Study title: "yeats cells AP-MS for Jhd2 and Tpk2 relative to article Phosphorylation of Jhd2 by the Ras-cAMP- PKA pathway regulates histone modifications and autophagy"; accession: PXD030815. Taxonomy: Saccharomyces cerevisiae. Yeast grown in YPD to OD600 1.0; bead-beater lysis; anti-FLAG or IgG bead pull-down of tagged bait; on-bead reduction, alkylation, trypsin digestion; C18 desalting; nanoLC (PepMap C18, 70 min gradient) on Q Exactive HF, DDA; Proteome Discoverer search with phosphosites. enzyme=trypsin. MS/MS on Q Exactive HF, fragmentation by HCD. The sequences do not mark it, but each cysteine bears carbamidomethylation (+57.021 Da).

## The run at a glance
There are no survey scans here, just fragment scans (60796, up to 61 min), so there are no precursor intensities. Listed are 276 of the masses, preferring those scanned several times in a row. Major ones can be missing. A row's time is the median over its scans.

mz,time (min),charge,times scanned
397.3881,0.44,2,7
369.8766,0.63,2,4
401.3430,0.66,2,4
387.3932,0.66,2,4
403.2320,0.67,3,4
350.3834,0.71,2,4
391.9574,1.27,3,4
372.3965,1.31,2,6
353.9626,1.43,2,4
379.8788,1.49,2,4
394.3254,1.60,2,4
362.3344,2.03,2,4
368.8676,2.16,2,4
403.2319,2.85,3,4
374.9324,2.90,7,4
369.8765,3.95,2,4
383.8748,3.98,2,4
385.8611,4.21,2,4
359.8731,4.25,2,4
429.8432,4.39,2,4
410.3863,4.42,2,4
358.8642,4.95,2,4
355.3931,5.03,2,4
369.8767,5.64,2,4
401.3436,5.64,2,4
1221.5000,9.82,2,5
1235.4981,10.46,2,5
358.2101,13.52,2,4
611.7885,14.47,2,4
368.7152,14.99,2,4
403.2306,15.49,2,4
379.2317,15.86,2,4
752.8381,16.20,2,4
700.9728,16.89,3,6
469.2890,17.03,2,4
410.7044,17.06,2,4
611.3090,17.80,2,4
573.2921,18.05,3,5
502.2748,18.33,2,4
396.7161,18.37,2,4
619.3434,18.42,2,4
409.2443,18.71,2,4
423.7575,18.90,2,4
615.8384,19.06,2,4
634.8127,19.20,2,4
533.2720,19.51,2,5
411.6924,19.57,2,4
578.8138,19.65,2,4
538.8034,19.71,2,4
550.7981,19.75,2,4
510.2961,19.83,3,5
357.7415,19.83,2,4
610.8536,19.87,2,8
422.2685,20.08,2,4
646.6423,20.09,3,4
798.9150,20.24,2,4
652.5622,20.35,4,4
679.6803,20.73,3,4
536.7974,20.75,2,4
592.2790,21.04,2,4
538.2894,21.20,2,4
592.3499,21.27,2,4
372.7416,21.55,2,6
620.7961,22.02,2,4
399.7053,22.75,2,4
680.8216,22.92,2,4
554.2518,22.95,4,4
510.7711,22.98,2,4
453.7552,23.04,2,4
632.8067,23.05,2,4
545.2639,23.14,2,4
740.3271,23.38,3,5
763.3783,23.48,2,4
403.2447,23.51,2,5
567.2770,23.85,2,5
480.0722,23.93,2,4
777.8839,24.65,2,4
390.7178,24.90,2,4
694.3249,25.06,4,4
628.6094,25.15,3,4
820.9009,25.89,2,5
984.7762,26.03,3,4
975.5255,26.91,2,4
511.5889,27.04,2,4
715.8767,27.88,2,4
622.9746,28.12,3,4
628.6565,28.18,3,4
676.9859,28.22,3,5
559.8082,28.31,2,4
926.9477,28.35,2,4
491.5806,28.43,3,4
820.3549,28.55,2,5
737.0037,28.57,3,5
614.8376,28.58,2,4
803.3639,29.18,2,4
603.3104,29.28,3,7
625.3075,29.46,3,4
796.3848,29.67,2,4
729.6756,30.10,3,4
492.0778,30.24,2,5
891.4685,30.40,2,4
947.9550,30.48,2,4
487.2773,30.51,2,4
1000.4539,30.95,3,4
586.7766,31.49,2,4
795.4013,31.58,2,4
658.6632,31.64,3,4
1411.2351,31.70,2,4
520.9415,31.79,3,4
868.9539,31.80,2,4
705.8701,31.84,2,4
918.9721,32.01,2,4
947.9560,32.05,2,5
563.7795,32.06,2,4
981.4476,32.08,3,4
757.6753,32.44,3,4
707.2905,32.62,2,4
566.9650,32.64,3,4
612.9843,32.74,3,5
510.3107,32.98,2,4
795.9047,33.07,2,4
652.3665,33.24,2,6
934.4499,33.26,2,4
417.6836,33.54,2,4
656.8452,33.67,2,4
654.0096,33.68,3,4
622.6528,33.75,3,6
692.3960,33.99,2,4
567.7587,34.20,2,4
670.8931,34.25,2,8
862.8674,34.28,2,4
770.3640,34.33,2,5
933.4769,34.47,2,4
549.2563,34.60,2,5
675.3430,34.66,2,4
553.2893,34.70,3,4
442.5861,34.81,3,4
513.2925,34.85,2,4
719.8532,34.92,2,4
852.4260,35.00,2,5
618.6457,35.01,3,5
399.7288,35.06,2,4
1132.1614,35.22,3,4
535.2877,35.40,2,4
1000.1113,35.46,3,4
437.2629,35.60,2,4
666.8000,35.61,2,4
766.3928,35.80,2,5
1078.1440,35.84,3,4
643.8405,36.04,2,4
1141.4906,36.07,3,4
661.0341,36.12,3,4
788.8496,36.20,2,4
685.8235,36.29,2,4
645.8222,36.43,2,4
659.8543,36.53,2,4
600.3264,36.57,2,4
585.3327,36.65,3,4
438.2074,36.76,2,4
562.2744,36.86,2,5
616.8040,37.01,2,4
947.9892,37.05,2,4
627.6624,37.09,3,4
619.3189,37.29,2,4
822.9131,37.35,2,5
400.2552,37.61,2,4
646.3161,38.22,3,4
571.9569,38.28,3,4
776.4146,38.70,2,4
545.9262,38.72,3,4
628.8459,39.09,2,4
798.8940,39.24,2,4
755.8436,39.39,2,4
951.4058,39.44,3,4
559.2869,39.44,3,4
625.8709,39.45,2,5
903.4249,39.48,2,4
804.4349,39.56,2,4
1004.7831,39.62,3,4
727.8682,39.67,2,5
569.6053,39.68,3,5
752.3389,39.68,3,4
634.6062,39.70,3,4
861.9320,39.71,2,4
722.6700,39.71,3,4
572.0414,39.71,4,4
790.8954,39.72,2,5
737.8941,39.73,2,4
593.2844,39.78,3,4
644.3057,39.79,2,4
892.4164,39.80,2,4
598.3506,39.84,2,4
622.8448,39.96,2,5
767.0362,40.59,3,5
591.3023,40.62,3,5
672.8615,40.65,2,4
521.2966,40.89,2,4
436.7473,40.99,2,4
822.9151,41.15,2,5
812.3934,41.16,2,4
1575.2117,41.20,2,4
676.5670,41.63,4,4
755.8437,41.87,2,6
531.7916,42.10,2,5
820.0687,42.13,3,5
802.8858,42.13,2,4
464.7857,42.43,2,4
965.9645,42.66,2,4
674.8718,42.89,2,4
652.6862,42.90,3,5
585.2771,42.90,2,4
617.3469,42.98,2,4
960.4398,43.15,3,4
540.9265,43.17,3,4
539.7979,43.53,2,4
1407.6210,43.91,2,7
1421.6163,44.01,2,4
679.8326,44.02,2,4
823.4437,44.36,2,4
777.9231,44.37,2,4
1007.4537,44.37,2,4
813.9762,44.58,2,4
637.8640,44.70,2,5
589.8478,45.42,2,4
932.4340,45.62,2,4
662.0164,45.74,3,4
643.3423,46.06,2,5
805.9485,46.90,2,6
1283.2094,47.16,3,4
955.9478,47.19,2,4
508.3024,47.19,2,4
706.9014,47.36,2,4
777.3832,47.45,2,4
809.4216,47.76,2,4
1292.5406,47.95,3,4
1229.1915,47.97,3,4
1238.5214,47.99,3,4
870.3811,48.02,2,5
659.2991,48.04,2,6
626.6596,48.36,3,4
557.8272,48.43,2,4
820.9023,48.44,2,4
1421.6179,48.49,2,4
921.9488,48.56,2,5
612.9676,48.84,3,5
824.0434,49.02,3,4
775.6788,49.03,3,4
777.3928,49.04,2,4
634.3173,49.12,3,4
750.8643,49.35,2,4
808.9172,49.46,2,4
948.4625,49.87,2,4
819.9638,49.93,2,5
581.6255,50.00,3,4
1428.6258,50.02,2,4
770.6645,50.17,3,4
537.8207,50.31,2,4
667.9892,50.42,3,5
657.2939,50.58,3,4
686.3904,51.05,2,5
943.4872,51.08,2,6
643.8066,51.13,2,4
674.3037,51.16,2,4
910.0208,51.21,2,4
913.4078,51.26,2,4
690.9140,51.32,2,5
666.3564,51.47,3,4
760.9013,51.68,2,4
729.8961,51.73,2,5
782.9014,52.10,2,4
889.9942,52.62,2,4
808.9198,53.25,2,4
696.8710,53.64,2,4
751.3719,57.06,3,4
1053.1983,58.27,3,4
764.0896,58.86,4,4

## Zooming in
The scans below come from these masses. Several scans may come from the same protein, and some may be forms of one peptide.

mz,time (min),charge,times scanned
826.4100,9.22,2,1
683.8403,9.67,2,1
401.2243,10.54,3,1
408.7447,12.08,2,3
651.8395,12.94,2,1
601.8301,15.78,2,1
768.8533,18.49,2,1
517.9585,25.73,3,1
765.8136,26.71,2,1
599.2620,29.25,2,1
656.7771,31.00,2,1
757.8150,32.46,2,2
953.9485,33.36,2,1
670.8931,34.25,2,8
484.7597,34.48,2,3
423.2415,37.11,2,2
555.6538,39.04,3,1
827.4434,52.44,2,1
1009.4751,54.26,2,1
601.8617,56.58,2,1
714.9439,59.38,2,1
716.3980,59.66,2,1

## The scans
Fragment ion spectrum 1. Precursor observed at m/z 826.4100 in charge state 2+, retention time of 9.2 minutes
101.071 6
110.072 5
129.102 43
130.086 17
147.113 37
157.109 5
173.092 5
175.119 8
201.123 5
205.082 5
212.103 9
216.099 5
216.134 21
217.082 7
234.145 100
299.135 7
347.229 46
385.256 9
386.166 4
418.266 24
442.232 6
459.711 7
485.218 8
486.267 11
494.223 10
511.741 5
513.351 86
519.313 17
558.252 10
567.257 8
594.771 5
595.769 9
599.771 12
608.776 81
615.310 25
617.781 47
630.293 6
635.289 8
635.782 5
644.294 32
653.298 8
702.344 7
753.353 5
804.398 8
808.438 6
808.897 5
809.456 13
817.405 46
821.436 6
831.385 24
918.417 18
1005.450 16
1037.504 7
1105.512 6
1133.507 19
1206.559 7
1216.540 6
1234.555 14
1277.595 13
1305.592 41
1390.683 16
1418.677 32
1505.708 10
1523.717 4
Assignments: 101.071 [imm(Q)], 129.102 [y1-H2O+], 130.086 [y1-NH3+], 147.113 [y1+], 173.092 [int. TA], 201.123 [int. TV], 216.099 [int. SQ], 216.134 [y2-H2O+], 217.082 [int. ES], 234.145 [y2+], 347.229 [y3+], 418.266 [y4+], 459.711 [b8++], 486.267 [b4+], 494.223 [b9-H2O++], 519.313 [y5+], 558.252 [b10-H2O++], 567.257 [b10++], 608.776 [b11-H2O++], 615.310 [b5+], 617.781 [b11++], 644.294 [b12-H2O++], 653.298 [b12++], 702.344 [b6+], 753.353 [b14++], 817.405 [precursor-H2O++], 821.436 [y8+], 831.385 [b7+], 918.417 [b8+], 1005.450 [b9+], 1037.504 [y10+], 1105.512 [a10+], 1133.507 [b10+], 1206.559 [a11+], 1216.540 [b11-H2O+], 1234.555 [b11+], 1277.595 [a12+], 1305.592 [b12+], 1390.683 [a13+], 1418.677 [b13+], 1505.708 [b14+]
Matches: {"RETVESESSQTALSK": 0.99}

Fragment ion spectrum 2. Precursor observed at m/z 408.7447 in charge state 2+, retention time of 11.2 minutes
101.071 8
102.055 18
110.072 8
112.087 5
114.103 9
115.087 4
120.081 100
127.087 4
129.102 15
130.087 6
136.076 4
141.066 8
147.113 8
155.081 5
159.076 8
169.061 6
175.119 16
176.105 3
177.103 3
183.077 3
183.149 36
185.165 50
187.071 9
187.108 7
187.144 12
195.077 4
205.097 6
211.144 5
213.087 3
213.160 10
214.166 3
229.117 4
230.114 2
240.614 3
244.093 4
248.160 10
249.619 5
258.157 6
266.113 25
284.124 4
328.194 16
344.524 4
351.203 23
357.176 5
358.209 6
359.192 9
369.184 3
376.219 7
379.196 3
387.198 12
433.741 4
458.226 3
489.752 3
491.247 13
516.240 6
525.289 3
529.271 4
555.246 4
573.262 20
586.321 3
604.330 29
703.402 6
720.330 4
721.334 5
Assignments: 101.071 [imm(Q)], 129.102 [y1-H2O+], 130.087 [y1-NH3+], 147.113 [y1+], 185.165 [a2+], 213.160 [b2+], 248.160 [y2+], 357.176 [int. IDQ], 358.209 [y3-H2O+], 359.192 [y3-NH3+], 376.219 [y3+], 458.226 [int. IDQT], 491.247 [y4+], 586.321 [y5-H2O+], 604.330 [y5+], 703.402 [y6+]
Matches: {"LVIDQTK": 0.99}

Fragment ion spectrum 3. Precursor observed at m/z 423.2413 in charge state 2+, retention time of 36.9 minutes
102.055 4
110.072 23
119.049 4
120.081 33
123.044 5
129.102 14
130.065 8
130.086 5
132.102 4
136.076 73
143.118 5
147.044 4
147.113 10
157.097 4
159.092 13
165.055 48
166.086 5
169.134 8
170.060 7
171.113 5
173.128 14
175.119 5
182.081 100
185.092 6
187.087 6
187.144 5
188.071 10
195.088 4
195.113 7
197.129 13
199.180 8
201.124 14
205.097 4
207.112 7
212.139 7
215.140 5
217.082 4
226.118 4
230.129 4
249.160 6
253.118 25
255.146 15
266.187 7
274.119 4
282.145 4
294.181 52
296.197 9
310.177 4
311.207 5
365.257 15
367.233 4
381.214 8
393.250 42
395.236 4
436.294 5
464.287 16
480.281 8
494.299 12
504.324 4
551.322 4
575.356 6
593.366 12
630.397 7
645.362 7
Assignments: 136.076 [imm(Y)], 173.128 [a2+], 182.081 [y1+], 201.124 [b2+], 253.118 [y2+], 282.145 [int. SPP], 294.181 [int. PPV], 296.197 [int. PVV], 367.233 [int. PVVA], 381.214 [int. SPPV], 393.250 [int. PPVV], 464.287 [int. PPVVA], 494.299 [b5+], 575.356 [b6-H2O+], 593.366 [b6+], 645.362 [y6+]
Matches: {"ISPPVVAY": 0.98}

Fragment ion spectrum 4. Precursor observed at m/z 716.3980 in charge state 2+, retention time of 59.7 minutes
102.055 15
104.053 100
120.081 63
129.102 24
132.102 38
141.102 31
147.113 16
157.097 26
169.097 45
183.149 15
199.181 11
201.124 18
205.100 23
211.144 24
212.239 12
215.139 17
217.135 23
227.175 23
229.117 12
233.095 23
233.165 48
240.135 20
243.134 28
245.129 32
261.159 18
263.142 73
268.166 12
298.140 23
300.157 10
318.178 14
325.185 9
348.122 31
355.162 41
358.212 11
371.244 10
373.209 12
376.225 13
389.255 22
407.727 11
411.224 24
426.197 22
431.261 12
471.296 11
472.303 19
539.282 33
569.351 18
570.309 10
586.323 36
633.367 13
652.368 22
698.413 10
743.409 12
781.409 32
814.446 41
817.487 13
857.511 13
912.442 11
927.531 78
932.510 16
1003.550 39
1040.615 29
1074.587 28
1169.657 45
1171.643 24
Assignments: 102.055 [imm(E)], 104.053 [imm(M)], 120.081 [imm(F)], 132.102 [y1+], 240.135 [int. PAA], 263.142 [y2+], 300.157 [int. DAL], 355.162 [int. PAAD], 358.212 [int. FLP], 371.244 [b3-H2O+], 389.255 [b3+], 407.727 [b8++], 426.197 [int. PAADA], 539.282 [int. PAADAL], 743.409 [b7+], 814.446 [b8+], 927.531 [b9+], 1040.615 [b10+], 1169.657 [b11+]
Matches: {"KFLPAADALLEMI": 0.99}

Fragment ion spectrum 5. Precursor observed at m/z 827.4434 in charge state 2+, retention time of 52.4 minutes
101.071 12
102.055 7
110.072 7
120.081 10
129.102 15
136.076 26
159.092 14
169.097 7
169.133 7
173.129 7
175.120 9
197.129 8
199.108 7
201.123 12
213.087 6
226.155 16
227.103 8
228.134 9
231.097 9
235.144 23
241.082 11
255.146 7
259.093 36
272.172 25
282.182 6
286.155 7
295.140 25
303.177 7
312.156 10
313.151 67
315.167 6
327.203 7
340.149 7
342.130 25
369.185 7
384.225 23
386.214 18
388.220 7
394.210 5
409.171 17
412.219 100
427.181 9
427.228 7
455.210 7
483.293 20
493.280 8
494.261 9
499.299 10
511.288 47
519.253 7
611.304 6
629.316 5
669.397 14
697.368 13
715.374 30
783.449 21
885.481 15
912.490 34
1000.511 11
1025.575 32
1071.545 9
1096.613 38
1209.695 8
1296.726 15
Assignments: 102.055 [a1+], 175.120 [y1+], 231.097 [a2+], 241.082 [b2-H2O+], 255.146 [y2-NH3+], 259.093 [b2+], 272.172 [y2+], 340.149 [b3-H2O+], 369.185 [y3-NH3+], 386.214 [y3+], 427.181 [b4-H2O+], 499.299 [y4+], 611.304 [b6-H2O+], 629.316 [b6+], 783.449 [y7+], 912.490 [y8+], 1025.575 [y9+], 1096.613 [y10+], 1209.695 [y11+], 1296.726 [y12+]
Matches: {"EEVSLAIENGIINPR": 0.99}

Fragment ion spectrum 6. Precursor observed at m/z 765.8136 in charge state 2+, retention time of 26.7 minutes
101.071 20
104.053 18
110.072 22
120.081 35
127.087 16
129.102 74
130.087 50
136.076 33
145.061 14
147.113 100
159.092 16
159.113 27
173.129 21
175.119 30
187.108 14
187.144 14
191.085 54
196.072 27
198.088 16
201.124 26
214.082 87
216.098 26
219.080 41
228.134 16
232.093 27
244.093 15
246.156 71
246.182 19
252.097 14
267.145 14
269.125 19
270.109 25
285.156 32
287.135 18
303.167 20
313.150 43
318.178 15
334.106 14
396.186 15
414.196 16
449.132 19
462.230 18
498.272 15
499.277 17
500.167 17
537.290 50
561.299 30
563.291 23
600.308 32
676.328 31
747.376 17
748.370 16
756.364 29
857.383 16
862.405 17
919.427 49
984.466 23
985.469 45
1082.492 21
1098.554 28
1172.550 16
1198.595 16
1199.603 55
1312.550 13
Assignments: 104.053 [imm(M)], 136.076 [imm(Y)], 159.092 [imm(W)], 175.119 [y1+], 191.085 [a2+], 219.080 [b2+], 246.156 [y2+], 270.109 [b3-CH4SO+], 334.106 [b3+], 449.132 [b4+], 462.230 [y4+], 561.299 [y5+], 676.328 [y6+], 862.405 [y7+], 919.427 [y8+], 1082.492 [y9+], 1312.550 [y11+]
Matches: {"M[Oxidation]ADDYGWDVTDAR": 0.99}

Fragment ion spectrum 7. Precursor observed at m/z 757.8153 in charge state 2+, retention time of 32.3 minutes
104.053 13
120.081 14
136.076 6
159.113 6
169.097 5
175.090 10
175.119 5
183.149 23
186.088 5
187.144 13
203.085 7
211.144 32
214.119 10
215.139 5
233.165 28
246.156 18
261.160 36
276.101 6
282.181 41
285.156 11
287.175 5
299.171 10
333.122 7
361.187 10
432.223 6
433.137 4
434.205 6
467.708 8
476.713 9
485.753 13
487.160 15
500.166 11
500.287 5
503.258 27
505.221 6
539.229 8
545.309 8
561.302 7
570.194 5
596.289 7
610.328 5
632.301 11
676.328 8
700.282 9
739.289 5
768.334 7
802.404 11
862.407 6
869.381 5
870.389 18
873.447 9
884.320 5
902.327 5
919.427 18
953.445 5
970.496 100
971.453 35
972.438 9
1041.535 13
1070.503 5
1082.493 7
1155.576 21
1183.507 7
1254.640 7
Compared with scan 6, the neutral mass is about 16.00 Da lighter. Shared peaks include scan 6's y1+, y2+, y5+, y6+, y7+, y8+ and y9+. Shifted by that mass: scan 6's b2+ to 203.085, b4+ to 433.137.
Assignments: 104.053 [imm(M)], 136.076 [imm(Y)], 175.090 [a2+], 175.119 [y1+], 203.085 [b2+], 246.156 [y2+], 361.187 [y3+], 433.137 [b4+], 561.302 [y5+], 676.328 [y6+], 862.407 [y7+], 919.427 [y8+], 1082.493 [y9+]
Matches: {"MADDYGWDVTDAR": 0.90}

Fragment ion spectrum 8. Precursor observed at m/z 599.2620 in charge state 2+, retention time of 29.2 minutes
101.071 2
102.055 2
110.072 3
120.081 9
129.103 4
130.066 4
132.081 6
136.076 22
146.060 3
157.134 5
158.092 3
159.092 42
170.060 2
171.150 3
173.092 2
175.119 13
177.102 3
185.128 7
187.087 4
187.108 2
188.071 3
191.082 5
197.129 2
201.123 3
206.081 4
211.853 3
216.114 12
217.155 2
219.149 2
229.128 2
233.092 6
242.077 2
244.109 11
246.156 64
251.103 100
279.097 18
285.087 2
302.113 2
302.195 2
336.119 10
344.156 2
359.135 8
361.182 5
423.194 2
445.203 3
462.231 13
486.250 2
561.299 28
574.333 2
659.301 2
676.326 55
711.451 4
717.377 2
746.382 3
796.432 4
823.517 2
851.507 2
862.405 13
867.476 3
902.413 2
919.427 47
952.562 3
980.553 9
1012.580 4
Against scan 7, this peptide measures about 317.11 Da lighter. Shared peaks include that scan's y1+, y2+, y3+, y5+, y6+, y7+ and y8+.
Assignments: 136.076 [imm(Y)], 158.092 [y1-NH3+], 159.092 [imm(W)], 175.119 [y1+], 201.123 [int. VT], 216.114 [int. GW-CO], 229.128 [y2-NH3+], 244.109 [int. GW], 246.156 [y2+], 251.103 [a2+], 279.097 [b2+], 302.113 [int. WD], 336.119 [b3+], 344.156 [y3-NH3+], 359.135 [int. GWD], 361.182 [y3+], 423.194 [y7-NH3++], 445.203 [y4-NH3+], 462.231 [y4+], 561.299 [y5+], 659.301 [y6-NH3+], 676.326 [y6+], 862.405 [y7+], 919.427 [y8+]
Matches: {"DYGWDVTDAR": 0.99}

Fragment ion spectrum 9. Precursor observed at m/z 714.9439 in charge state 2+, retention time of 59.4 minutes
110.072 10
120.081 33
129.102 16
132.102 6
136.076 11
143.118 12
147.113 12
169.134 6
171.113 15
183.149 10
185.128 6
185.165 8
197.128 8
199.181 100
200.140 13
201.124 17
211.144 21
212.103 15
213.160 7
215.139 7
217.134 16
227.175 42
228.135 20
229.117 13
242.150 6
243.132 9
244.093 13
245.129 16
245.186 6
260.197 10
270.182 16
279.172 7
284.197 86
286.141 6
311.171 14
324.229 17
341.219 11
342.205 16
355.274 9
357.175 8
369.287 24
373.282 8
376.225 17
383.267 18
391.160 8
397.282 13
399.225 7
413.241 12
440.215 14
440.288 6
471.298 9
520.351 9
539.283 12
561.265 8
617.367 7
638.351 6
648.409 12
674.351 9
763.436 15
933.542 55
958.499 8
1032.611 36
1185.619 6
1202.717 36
Assignments: 120.081 [imm(F)], 129.102 [y1-H2O+], 143.118 [int. IG-CO], 147.113 [y1+], 171.113 [int. IG], 185.165 [int. LV-CO], 199.181 [a2+], 201.124 [int. ID-CO], 213.160 [int. LV], 227.175 [b2+], 229.117 [int. ID], 244.093 [int. DQ], 260.197 [y2+], 270.182 [int. GLV], 284.197 [b3+], 286.141 [int. GID], 355.274 [y3-H2O+], 357.175 [int. IDQ], 369.287 [a4+], 373.282 [y3+], 383.267 [int. IGLV], 391.160 [int. DQF], 397.282 [b4+], 520.351 [y4+], 648.409 [y5+], 763.436 [y6+], 933.542 [y8+], 1032.611 [y9+], 1202.717 [y11+]
Matches: {"IIGLVGIDQFLLK": 0.99}

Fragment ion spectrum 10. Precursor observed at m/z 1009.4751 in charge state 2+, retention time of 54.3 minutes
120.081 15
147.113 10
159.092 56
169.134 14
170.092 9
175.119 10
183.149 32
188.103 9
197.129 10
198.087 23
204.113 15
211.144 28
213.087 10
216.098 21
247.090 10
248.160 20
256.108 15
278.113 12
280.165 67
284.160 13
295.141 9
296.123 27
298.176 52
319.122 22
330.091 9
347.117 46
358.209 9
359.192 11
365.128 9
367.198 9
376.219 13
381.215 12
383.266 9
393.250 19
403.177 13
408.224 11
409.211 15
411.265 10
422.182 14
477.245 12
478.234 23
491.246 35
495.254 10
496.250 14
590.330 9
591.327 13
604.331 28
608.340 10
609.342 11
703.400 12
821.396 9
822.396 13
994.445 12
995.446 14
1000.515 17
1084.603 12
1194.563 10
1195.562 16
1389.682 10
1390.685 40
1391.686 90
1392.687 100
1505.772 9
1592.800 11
Compared with scan 2, this peptide measures about 1201.46 Da heavier. Shared peaks include scan 2's y1+, y2+, y3+, y4+, y5+ and y6+.
Assignments: 120.081 [imm(F)], 147.113 [y1+], 159.092 [imm(W)], 248.160 [y2+], 319.122 [a2+], 347.117 [b2+], 358.209 [y3-H2O+], 359.192 [y3-NH3+], 365.128 [int. CFG], 376.219 [y3+], 491.246 [y4+], 604.331 [y5+], 703.400 [y6+], 1084.603 [y10+]
Matches: {"WCFGPDGNGPNLVIDQTK": 0.90}

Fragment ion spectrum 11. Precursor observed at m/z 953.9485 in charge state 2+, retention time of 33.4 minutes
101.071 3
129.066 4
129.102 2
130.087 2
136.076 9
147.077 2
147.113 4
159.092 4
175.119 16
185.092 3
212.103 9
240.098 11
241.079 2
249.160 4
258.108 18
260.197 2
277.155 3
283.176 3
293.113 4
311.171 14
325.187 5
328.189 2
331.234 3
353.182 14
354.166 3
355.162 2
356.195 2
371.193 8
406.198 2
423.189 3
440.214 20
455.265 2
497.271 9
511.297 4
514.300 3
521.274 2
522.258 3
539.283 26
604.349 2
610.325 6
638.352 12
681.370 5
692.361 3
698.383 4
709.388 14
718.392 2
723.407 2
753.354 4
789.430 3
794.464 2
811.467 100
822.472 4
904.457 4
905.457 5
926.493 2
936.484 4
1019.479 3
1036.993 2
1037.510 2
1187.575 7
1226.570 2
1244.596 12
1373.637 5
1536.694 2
Assignments: 101.071 [imm(Q)], 129.102 [y1-H2O+], 130.087 [y1-NH3+], 136.076 [imm(Y)], 147.113 [y1+], 240.098 [b2-H2O+], 241.079 [b2-NH3+], 258.108 [b2+], 260.197 [y2+], 331.234 [y3+], 353.182 [b3-H2O+], 354.166 [b3-NH3+], 355.162 [int. EGPA], 371.193 [b3+], 406.198 [int. LYE], 604.349 [y5+], 718.392 [y6+], 789.430 [y7+], 904.457 [y8+], 1019.479 [y9+], 1187.575 [y11+], 1244.596 [y12+], 1373.637 [y13+], 1536.694 [y14+]
Matches: {"EQLYEGPADDANCIAIK": 0.99}

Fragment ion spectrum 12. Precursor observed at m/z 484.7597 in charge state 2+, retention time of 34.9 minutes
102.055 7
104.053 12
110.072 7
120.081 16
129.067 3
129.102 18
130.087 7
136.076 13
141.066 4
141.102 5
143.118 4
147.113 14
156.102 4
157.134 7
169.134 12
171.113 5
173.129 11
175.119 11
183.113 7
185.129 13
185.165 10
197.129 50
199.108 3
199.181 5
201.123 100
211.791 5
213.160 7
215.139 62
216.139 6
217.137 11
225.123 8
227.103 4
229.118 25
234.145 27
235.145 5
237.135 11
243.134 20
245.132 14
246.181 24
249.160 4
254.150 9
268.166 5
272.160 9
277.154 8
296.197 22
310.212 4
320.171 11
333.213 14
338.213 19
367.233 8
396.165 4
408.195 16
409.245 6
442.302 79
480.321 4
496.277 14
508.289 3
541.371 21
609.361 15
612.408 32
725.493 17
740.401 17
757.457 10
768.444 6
Assignments: 104.053 [imm(M)], 129.102 [y1-H2O+], 130.087 [y1-NH3+], 136.076 [imm(Y)], 147.113 [y1+], 201.123 [a2+], 229.118 [b2+], 234.145 [y2+], 333.213 [y3+], 408.195 [int. MLY], 496.277 [y4+], 609.361 [y5+], 740.401 [y6+]
Matches: {"DLMLYVSK": 0.99}

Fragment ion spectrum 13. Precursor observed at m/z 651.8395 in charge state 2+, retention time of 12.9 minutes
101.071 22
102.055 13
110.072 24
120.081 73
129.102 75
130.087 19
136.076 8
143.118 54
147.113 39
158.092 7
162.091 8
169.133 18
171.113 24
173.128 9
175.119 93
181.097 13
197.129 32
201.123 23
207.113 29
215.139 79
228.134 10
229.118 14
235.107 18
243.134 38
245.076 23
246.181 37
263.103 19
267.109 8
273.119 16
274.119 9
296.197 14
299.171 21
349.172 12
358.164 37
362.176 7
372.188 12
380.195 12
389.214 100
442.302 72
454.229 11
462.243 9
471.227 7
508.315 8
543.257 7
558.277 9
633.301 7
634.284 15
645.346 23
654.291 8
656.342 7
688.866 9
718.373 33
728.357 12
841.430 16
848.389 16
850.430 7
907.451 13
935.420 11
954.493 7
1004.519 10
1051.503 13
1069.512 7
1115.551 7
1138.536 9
Assignments: 101.071 [imm(Q)], 102.055 [imm(E)], 110.072 [imm(H)], 136.076 [imm(Y)], 143.118 [a2+], 171.113 [b2+], 299.171 [b3+], 349.172 [y3+], 462.243 [b4+], 558.277 [y9-NH3++], 728.357 [y6+], 841.430 [b7+], 954.493 [b8+], 1004.519 [y8+], 1115.551 [y9-NH3+]
Matches: {"AVQYLHEIKDS": 0.40}

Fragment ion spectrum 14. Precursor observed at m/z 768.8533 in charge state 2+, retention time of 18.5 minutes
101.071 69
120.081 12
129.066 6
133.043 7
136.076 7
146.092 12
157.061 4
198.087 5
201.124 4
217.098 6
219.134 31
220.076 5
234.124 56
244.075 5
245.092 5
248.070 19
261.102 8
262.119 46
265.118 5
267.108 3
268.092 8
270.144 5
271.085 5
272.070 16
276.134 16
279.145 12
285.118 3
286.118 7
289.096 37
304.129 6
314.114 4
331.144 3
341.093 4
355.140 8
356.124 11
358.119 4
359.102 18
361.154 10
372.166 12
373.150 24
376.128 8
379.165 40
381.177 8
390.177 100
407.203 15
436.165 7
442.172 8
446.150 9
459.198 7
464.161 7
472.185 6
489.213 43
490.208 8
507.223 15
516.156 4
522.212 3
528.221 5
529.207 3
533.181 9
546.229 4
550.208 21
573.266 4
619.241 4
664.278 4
Assignments: 133.043 [imm(C(cam))], 136.076 [imm(Y)], 265.118 [a2+]
Matches: {"YEGPADDANCIAIK": 0.60}

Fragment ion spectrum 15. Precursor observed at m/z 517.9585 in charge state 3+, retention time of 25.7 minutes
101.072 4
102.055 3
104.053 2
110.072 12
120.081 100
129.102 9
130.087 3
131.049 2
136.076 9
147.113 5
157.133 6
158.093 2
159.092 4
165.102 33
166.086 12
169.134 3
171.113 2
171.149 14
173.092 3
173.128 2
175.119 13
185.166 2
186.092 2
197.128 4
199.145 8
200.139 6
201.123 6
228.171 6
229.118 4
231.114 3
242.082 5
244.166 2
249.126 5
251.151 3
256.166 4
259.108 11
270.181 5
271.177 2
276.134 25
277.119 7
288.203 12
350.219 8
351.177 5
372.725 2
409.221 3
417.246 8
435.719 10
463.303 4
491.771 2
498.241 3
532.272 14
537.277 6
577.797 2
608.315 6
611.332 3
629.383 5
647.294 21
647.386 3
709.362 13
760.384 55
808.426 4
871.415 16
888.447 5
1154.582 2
Assignments: 101.072 [imm(Q)], 110.072 [imm(H)], 136.076 [imm(Y)], 158.093 [y1-NH3+], 175.119 [y1+], 185.166 [a2+], 350.219 [b3+], 372.725 [b7++], 409.221 [y3+], 463.303 [b4+], 537.277 [y4+], 608.315 [y5+], 629.383 [b6-H2O+], 647.386 [b6+], 709.362 [y6+], 808.426 [y7+]
Matches: {"VLHLPSPVTAQAYR": 0.99}

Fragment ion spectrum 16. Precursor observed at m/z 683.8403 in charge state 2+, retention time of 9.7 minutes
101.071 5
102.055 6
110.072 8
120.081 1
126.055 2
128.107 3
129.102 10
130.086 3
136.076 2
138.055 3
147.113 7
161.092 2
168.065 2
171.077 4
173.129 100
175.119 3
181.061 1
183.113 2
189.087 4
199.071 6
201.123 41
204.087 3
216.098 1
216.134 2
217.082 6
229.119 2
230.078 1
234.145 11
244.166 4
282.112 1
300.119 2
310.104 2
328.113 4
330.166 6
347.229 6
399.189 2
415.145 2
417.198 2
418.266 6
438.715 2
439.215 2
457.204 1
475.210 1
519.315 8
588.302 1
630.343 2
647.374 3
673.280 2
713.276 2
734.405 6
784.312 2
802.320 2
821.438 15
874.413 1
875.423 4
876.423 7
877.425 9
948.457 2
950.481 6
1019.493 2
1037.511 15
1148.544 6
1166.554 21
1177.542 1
Compared with scan 1, this peptide measures about 285.14 Da lighter. Shared peaks include scan 1's y1+, y2+, y3+, y4+, y5+, y8+ and y10+. Shifted by that mass: that scan's b4+ to 201.123 (b2+ here), b5+ to 330.166 (b3+ here), b6+ to 417.198 (b4+ here).
Assignments: 101.071 [imm(Q)], 102.055 [imm(E)], 129.102 [y1-H2O+], 130.086 [y1-NH3+], 147.113 [y1+], 173.129 [a2+], 183.113 [b2-H2O+], 189.087 [int. ES-CO], 199.071 [int. ES-H2O], 201.123 [b2+], 216.098 [int. SQ], 216.134 [y2-H2O+], 217.082 [int. ES], 229.119 [int. VE], 234.145 [y2+], 330.166 [b3+], 347.229 [y3+], 399.189 [b4-H2O+], 417.198 [b4+], 418.266 [y4+], 519.315 [y5+], 630.343 [y6-NH3+], 647.374 [y6+], 734.405 [y7+], 821.438 [y8+], 950.481 [y9+], 1019.493 [y10-H2O+], 1037.511 [y10+], 1148.544 [y11-H2O+], 1166.554 [y11+]
Matches: {"TVESESSQTALSK": 0.99}

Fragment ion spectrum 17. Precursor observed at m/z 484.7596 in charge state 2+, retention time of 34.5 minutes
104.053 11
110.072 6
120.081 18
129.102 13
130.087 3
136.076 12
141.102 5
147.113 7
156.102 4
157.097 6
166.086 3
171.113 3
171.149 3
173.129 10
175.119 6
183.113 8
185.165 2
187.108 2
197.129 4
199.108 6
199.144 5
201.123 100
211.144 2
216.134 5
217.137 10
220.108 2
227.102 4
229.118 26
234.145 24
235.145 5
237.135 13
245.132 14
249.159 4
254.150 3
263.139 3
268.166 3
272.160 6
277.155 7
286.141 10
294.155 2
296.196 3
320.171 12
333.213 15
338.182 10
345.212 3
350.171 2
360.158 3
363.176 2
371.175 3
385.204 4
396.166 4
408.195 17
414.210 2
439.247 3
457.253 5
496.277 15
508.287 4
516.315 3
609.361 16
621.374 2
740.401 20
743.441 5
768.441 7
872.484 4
Same precursor as scan 12 and at about the same time. Shared peaks include that scan's b2+, y1+, y2+, y3+, y4+, y5+ and y6+.
Assignments: 104.053 [imm(M)], 129.102 [y1-H2O+], 130.087 [y1-NH3+], 136.076 [imm(Y)], 147.113 [y1+], 187.108 [int. VS], 201.123 [a2+], 216.134 [y2-H2O+], 217.137 [int. LM-CO], 229.118 [b2+], 234.145 [y2+], 235.145 [int. YV-CO], 245.132 [int. LM], 249.159 [int. LY-CO], 263.139 [int. YV], 277.155 [int. LY], 333.213 [y3+], 350.171 [int. YVS], 360.158 [b3+], 408.195 [int. MLY], 496.277 [y4+], 609.361 [y5+], 740.401 [y6+]
Matches: {"DLMLYVSK": 0.99}

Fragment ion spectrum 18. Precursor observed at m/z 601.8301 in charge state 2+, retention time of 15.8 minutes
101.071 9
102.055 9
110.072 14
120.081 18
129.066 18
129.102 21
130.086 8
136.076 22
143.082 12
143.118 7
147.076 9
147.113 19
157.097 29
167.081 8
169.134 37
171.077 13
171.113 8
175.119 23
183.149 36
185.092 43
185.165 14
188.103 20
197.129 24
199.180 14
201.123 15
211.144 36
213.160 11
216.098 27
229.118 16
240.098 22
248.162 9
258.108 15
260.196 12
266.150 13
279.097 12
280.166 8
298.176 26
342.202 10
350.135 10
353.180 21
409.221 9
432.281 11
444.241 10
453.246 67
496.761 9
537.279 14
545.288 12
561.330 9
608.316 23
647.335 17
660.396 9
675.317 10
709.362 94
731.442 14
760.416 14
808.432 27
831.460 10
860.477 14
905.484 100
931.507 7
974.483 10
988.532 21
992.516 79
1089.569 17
Against scan 15, this peptide measures about 349.21 Da lighter. Recurring here: scan 15's y1+, y3+, y4+, y5+, y6+ and y7+. Moved by the same mass: that scan's b6+ to 298.176 (b3+ here).
Assignments: 101.071 [imm(Q)], 136.076 [imm(Y)], 157.097 [int. PS-CO], 167.081 [int. PS-H2O], 169.134 [int. PV-CO], 175.119 [y1+], 183.149 [a2+], 185.092 [int. PS], 197.129 [int. PV], 201.123 [int. VT], 211.144 [b2+], 280.166 [b3-H2O+], 298.176 [b3+], 409.221 [y3+], 444.241 [y8-H2O++], 453.246 [y8++], 496.761 [y9++], 537.279 [y4+], 545.288 [y10++], 608.316 [y5+], 709.362 [y6+], 808.432 [y7+], 905.484 [y8+], 992.516 [y9+], 1089.569 [y10+]
Matches: {"LPSPVTAQAYR": 0.99}

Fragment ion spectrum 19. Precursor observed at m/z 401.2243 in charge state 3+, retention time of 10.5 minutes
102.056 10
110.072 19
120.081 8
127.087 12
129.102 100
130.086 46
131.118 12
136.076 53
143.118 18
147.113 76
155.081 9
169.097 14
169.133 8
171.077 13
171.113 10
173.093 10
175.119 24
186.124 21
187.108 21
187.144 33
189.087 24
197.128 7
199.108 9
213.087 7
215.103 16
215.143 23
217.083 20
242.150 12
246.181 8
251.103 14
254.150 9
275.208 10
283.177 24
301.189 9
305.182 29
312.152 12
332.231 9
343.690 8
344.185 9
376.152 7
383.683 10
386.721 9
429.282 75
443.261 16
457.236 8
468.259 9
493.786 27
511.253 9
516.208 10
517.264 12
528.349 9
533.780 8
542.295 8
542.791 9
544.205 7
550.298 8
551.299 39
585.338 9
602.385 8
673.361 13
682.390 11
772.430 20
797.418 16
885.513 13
Assignments: 129.102 [y1-H2O+], 130.086 [y1-NH3+], 136.076 [imm(Y)], 147.113 [y1+], 215.143 [y4++], 242.150 [b2+], 254.150 [int. VPG], 275.208 [y2+], 283.177 [int. PGK], 332.231 [y3+], 376.152 [int. PN[Deamidated]Y], 429.282 [y4+], 511.253 [b5+], 528.349 [y5+]
Matches: {"IQGPN[Deamidated]YVPGKK": 0.95}

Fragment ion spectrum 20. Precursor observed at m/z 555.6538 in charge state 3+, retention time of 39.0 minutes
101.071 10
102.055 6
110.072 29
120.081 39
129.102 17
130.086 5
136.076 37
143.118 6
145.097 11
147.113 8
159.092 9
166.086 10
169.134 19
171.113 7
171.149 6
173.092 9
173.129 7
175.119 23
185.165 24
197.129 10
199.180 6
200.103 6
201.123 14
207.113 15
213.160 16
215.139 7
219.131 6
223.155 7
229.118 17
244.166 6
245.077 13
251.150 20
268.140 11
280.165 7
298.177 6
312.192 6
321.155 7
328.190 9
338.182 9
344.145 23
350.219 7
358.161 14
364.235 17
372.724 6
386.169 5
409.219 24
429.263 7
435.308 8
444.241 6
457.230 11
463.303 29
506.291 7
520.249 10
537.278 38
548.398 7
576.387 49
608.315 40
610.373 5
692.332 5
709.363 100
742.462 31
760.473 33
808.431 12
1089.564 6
Against scan 15, this peptide measures about 113.09 Da heavier. Shared peaks include that scan's y1+, y3+, y4+, y5+, y6+ and y7+. Shifted by that mass, divided by the ion's charge: scan 15's b3+ to 463.303 (b4+ here), b4+ to 576.387 (b5+ here), b6+ to 760.473 (b7+ here), b7++ to 429.263 (b8++ here).
Assignments: 101.071 [imm(Q)], 110.072 [imm(H)], 136.076 [imm(Y)], 145.097 [int. TA-CO], 169.134 [int. PV-CO], 173.092 [int. TA], 173.129 [int. VT-CO], 175.119 [y1+], 185.165 [a2+], 197.129 [int. PV], 200.103 [int. AQ], 201.123 [int. VT], 213.160 [b2+], 223.155 [int. LH-CO], 251.150 [int. LH], 280.165 [int. LPS-H2O], 298.177 [int. LPS], 321.155 [y2-NH3+], 338.182 [y2+], 350.219 [int. VLH], 364.235 [int. LHL], 409.219 [y3+], 429.263 [b8++], 435.308 [a4+], 444.241 [y8-H2O++], 463.303 [b4+], 520.249 [y4-NH3+], 537.278 [y4+], 576.387 [b5+], 608.315 [y5+], 692.332 [y6-NH3+], 709.363 [y6+], 742.462 [b7-H2O+], 760.473 [b7+], 808.431 [y7+], 1089.564 [y10+]
Matches: {"IVLHLPSPVTAQAYR": 0.99}

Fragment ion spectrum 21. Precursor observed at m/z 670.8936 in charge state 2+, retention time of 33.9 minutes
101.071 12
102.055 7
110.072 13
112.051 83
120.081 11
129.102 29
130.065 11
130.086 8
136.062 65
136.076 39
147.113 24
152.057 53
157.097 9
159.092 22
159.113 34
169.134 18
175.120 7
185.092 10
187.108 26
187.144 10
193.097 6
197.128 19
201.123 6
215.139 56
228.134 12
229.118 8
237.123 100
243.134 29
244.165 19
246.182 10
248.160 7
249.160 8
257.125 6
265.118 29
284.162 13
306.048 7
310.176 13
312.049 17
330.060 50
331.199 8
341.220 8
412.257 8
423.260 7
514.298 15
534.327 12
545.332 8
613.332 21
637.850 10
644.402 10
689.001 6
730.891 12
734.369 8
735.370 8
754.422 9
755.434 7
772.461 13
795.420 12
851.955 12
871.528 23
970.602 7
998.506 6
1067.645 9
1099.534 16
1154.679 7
Assignments: 101.071 [imm(Q)], 102.055 [imm(E)], 129.102 [y1-H2O+], 130.086 [y1-NH3+], 147.113 [y1+], 159.113 [a2+], 187.108 [b2+], 246.182 [y2+], 534.327 [y10++], 545.332 [y5+], 644.402 [y6+], 755.434 [y7-NH3+], 772.461 [y7+], 871.528 [y8+], 970.602 [y9+], 1067.645 [y10+], 1154.679 [y11+]
Matches: {"SVSPVVQVAVEVK": 0.99}

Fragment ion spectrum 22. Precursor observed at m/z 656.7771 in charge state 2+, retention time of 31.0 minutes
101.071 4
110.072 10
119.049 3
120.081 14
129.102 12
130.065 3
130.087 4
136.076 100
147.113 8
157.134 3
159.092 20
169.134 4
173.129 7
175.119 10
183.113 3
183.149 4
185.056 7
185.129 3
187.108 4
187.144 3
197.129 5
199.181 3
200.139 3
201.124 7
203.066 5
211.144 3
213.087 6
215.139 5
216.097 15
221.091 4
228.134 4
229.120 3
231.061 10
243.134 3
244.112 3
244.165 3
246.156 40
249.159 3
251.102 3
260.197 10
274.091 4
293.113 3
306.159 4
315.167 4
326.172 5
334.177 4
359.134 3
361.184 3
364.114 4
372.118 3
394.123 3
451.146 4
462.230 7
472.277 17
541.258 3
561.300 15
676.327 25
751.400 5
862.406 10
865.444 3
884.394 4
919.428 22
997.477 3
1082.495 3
Relative to scan 8, this peptide measures about 115.03 Da heavier. Shared peaks include that scan's y1+, y2+, y3+, y4+, y5+, y6+, y7+ and y8+. Moved by the same mass: that scan's b2+ to 394.123 (b3+ here), b3+ to 451.146 (b4+ here).
Assignments: 136.076 [imm(Y)], 159.092 [imm(W)], 173.129 [int. VT-CO], 175.119 [y1+], 183.113 [int. VT-H2O], 201.124 [int. VT], 203.066 [a2+], 221.091 [int. YG], 231.061 [b2+], 246.156 [y2+], 359.134 [int. GWD], 361.184 [y3+], 394.123 [b3+], 451.146 [b4+], 462.230 [y4+], 561.300 [y5+], 676.327 [y6+], 862.406 [y7+], 919.428 [y8+], 1082.495 [y9+]
Matches: {"DDYGWDVTDAR": 0.99}

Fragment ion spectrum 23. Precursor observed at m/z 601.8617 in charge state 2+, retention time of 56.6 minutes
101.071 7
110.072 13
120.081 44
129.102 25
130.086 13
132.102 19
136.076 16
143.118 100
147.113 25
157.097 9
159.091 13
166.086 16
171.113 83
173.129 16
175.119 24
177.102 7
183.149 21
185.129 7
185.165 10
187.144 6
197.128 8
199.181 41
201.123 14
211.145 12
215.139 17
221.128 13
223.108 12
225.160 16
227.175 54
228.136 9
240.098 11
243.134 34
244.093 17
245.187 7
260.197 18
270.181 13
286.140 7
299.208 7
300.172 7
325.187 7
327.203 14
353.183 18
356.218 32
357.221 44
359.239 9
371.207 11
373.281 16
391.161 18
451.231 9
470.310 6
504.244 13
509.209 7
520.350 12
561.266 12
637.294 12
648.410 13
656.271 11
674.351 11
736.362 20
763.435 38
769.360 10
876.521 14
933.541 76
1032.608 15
Compared with scan 9, the neutral mass is about 226.16 Da lighter. Shared peaks include that scan's y1+, y2+, y3+, y4+, y5+, y6+, y8+ and y9+. Moved by the same mass: that scan's b4+ to 171.113 (b2+ here).
Assignments: 101.071 [imm(Q)], 120.081 [imm(F)], 129.102 [y1-H2O+], 130.086 [y1-NH3+], 143.118 [a2+], 147.113 [y1+], 171.113 [b2+], 260.197 [y2+], 270.181 [b3+], 286.140 [int. GID], 299.208 [a4+], 327.203 [b4+], 373.281 [y3+], 391.161 [int. DQF], 504.244 [int. IDQF], 520.350 [y4+], 648.410 [y5+], 763.435 [y6+], 876.521 [y7+], 933.541 [y8+], 1032.608 [y9+]
Matches: {"GLVGIDQFLLK": 0.99}

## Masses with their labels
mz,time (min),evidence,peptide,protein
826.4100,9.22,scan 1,RETVESESSQTALSK,EFT1
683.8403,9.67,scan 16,TVESESSQTALSK,EFT1
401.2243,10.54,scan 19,IQGPN[Deamidated]YVPGKK,EFT1
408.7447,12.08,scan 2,LVIDQTK,EFT1
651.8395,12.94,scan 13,AVQYLHEIKDS (only a guess),"EFT1, if the peptide is right"
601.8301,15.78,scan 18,LPSPVTAQAYR,EFT1
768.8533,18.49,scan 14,YEGPADDANCIAIK (uncertain),"EFT1, if the peptide is right"
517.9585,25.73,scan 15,VLHLPSPVTAQAYR,EFT1
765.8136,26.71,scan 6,M[Oxidation]ADDYGWDVTDAR,EFT1
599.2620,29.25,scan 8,DYGWDVTDAR,EFT1
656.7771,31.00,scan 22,DDYGWDVTDAR,EFT1
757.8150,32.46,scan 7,MADDYGWDVTDAR,EFT1
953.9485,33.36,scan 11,EQLYEGPADDANCIAIK,EFT1
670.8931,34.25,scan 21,SVSPVVQVAVEVK,EFT1
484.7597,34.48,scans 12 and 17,DLMLYVSK,EFT1
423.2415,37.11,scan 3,ISPPVVAY,EFT1
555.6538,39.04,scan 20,IVLHLPSPVTAQAYR,EFT1
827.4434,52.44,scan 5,EEVSLAIENGIINPR,EFT1
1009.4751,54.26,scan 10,WCFGPDGNGPNLVIDQTK,EFT1
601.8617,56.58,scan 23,GLVGIDQFLLK,EFT1
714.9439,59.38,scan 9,IIGLVGIDQFLLK,EFT1
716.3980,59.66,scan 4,KFLPAADALLEMI,EFT1

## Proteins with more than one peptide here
- Scans 1, 2, 3, 4, 5, 6, 7, 8, 9, 10, 11, 12, 15, 16, 17, 18, 19, 20, 21, 22 and 23: 19 peptides of Elongation factor 2 (EFT1, P32324). These scans cover residues 326-352, 354-370, 377-384, 413-423, 453-465, 484-496, 556-578, 595-609, 619-631 and 634-651 of its 842 residues. Scans 13 and 14 may belong here too.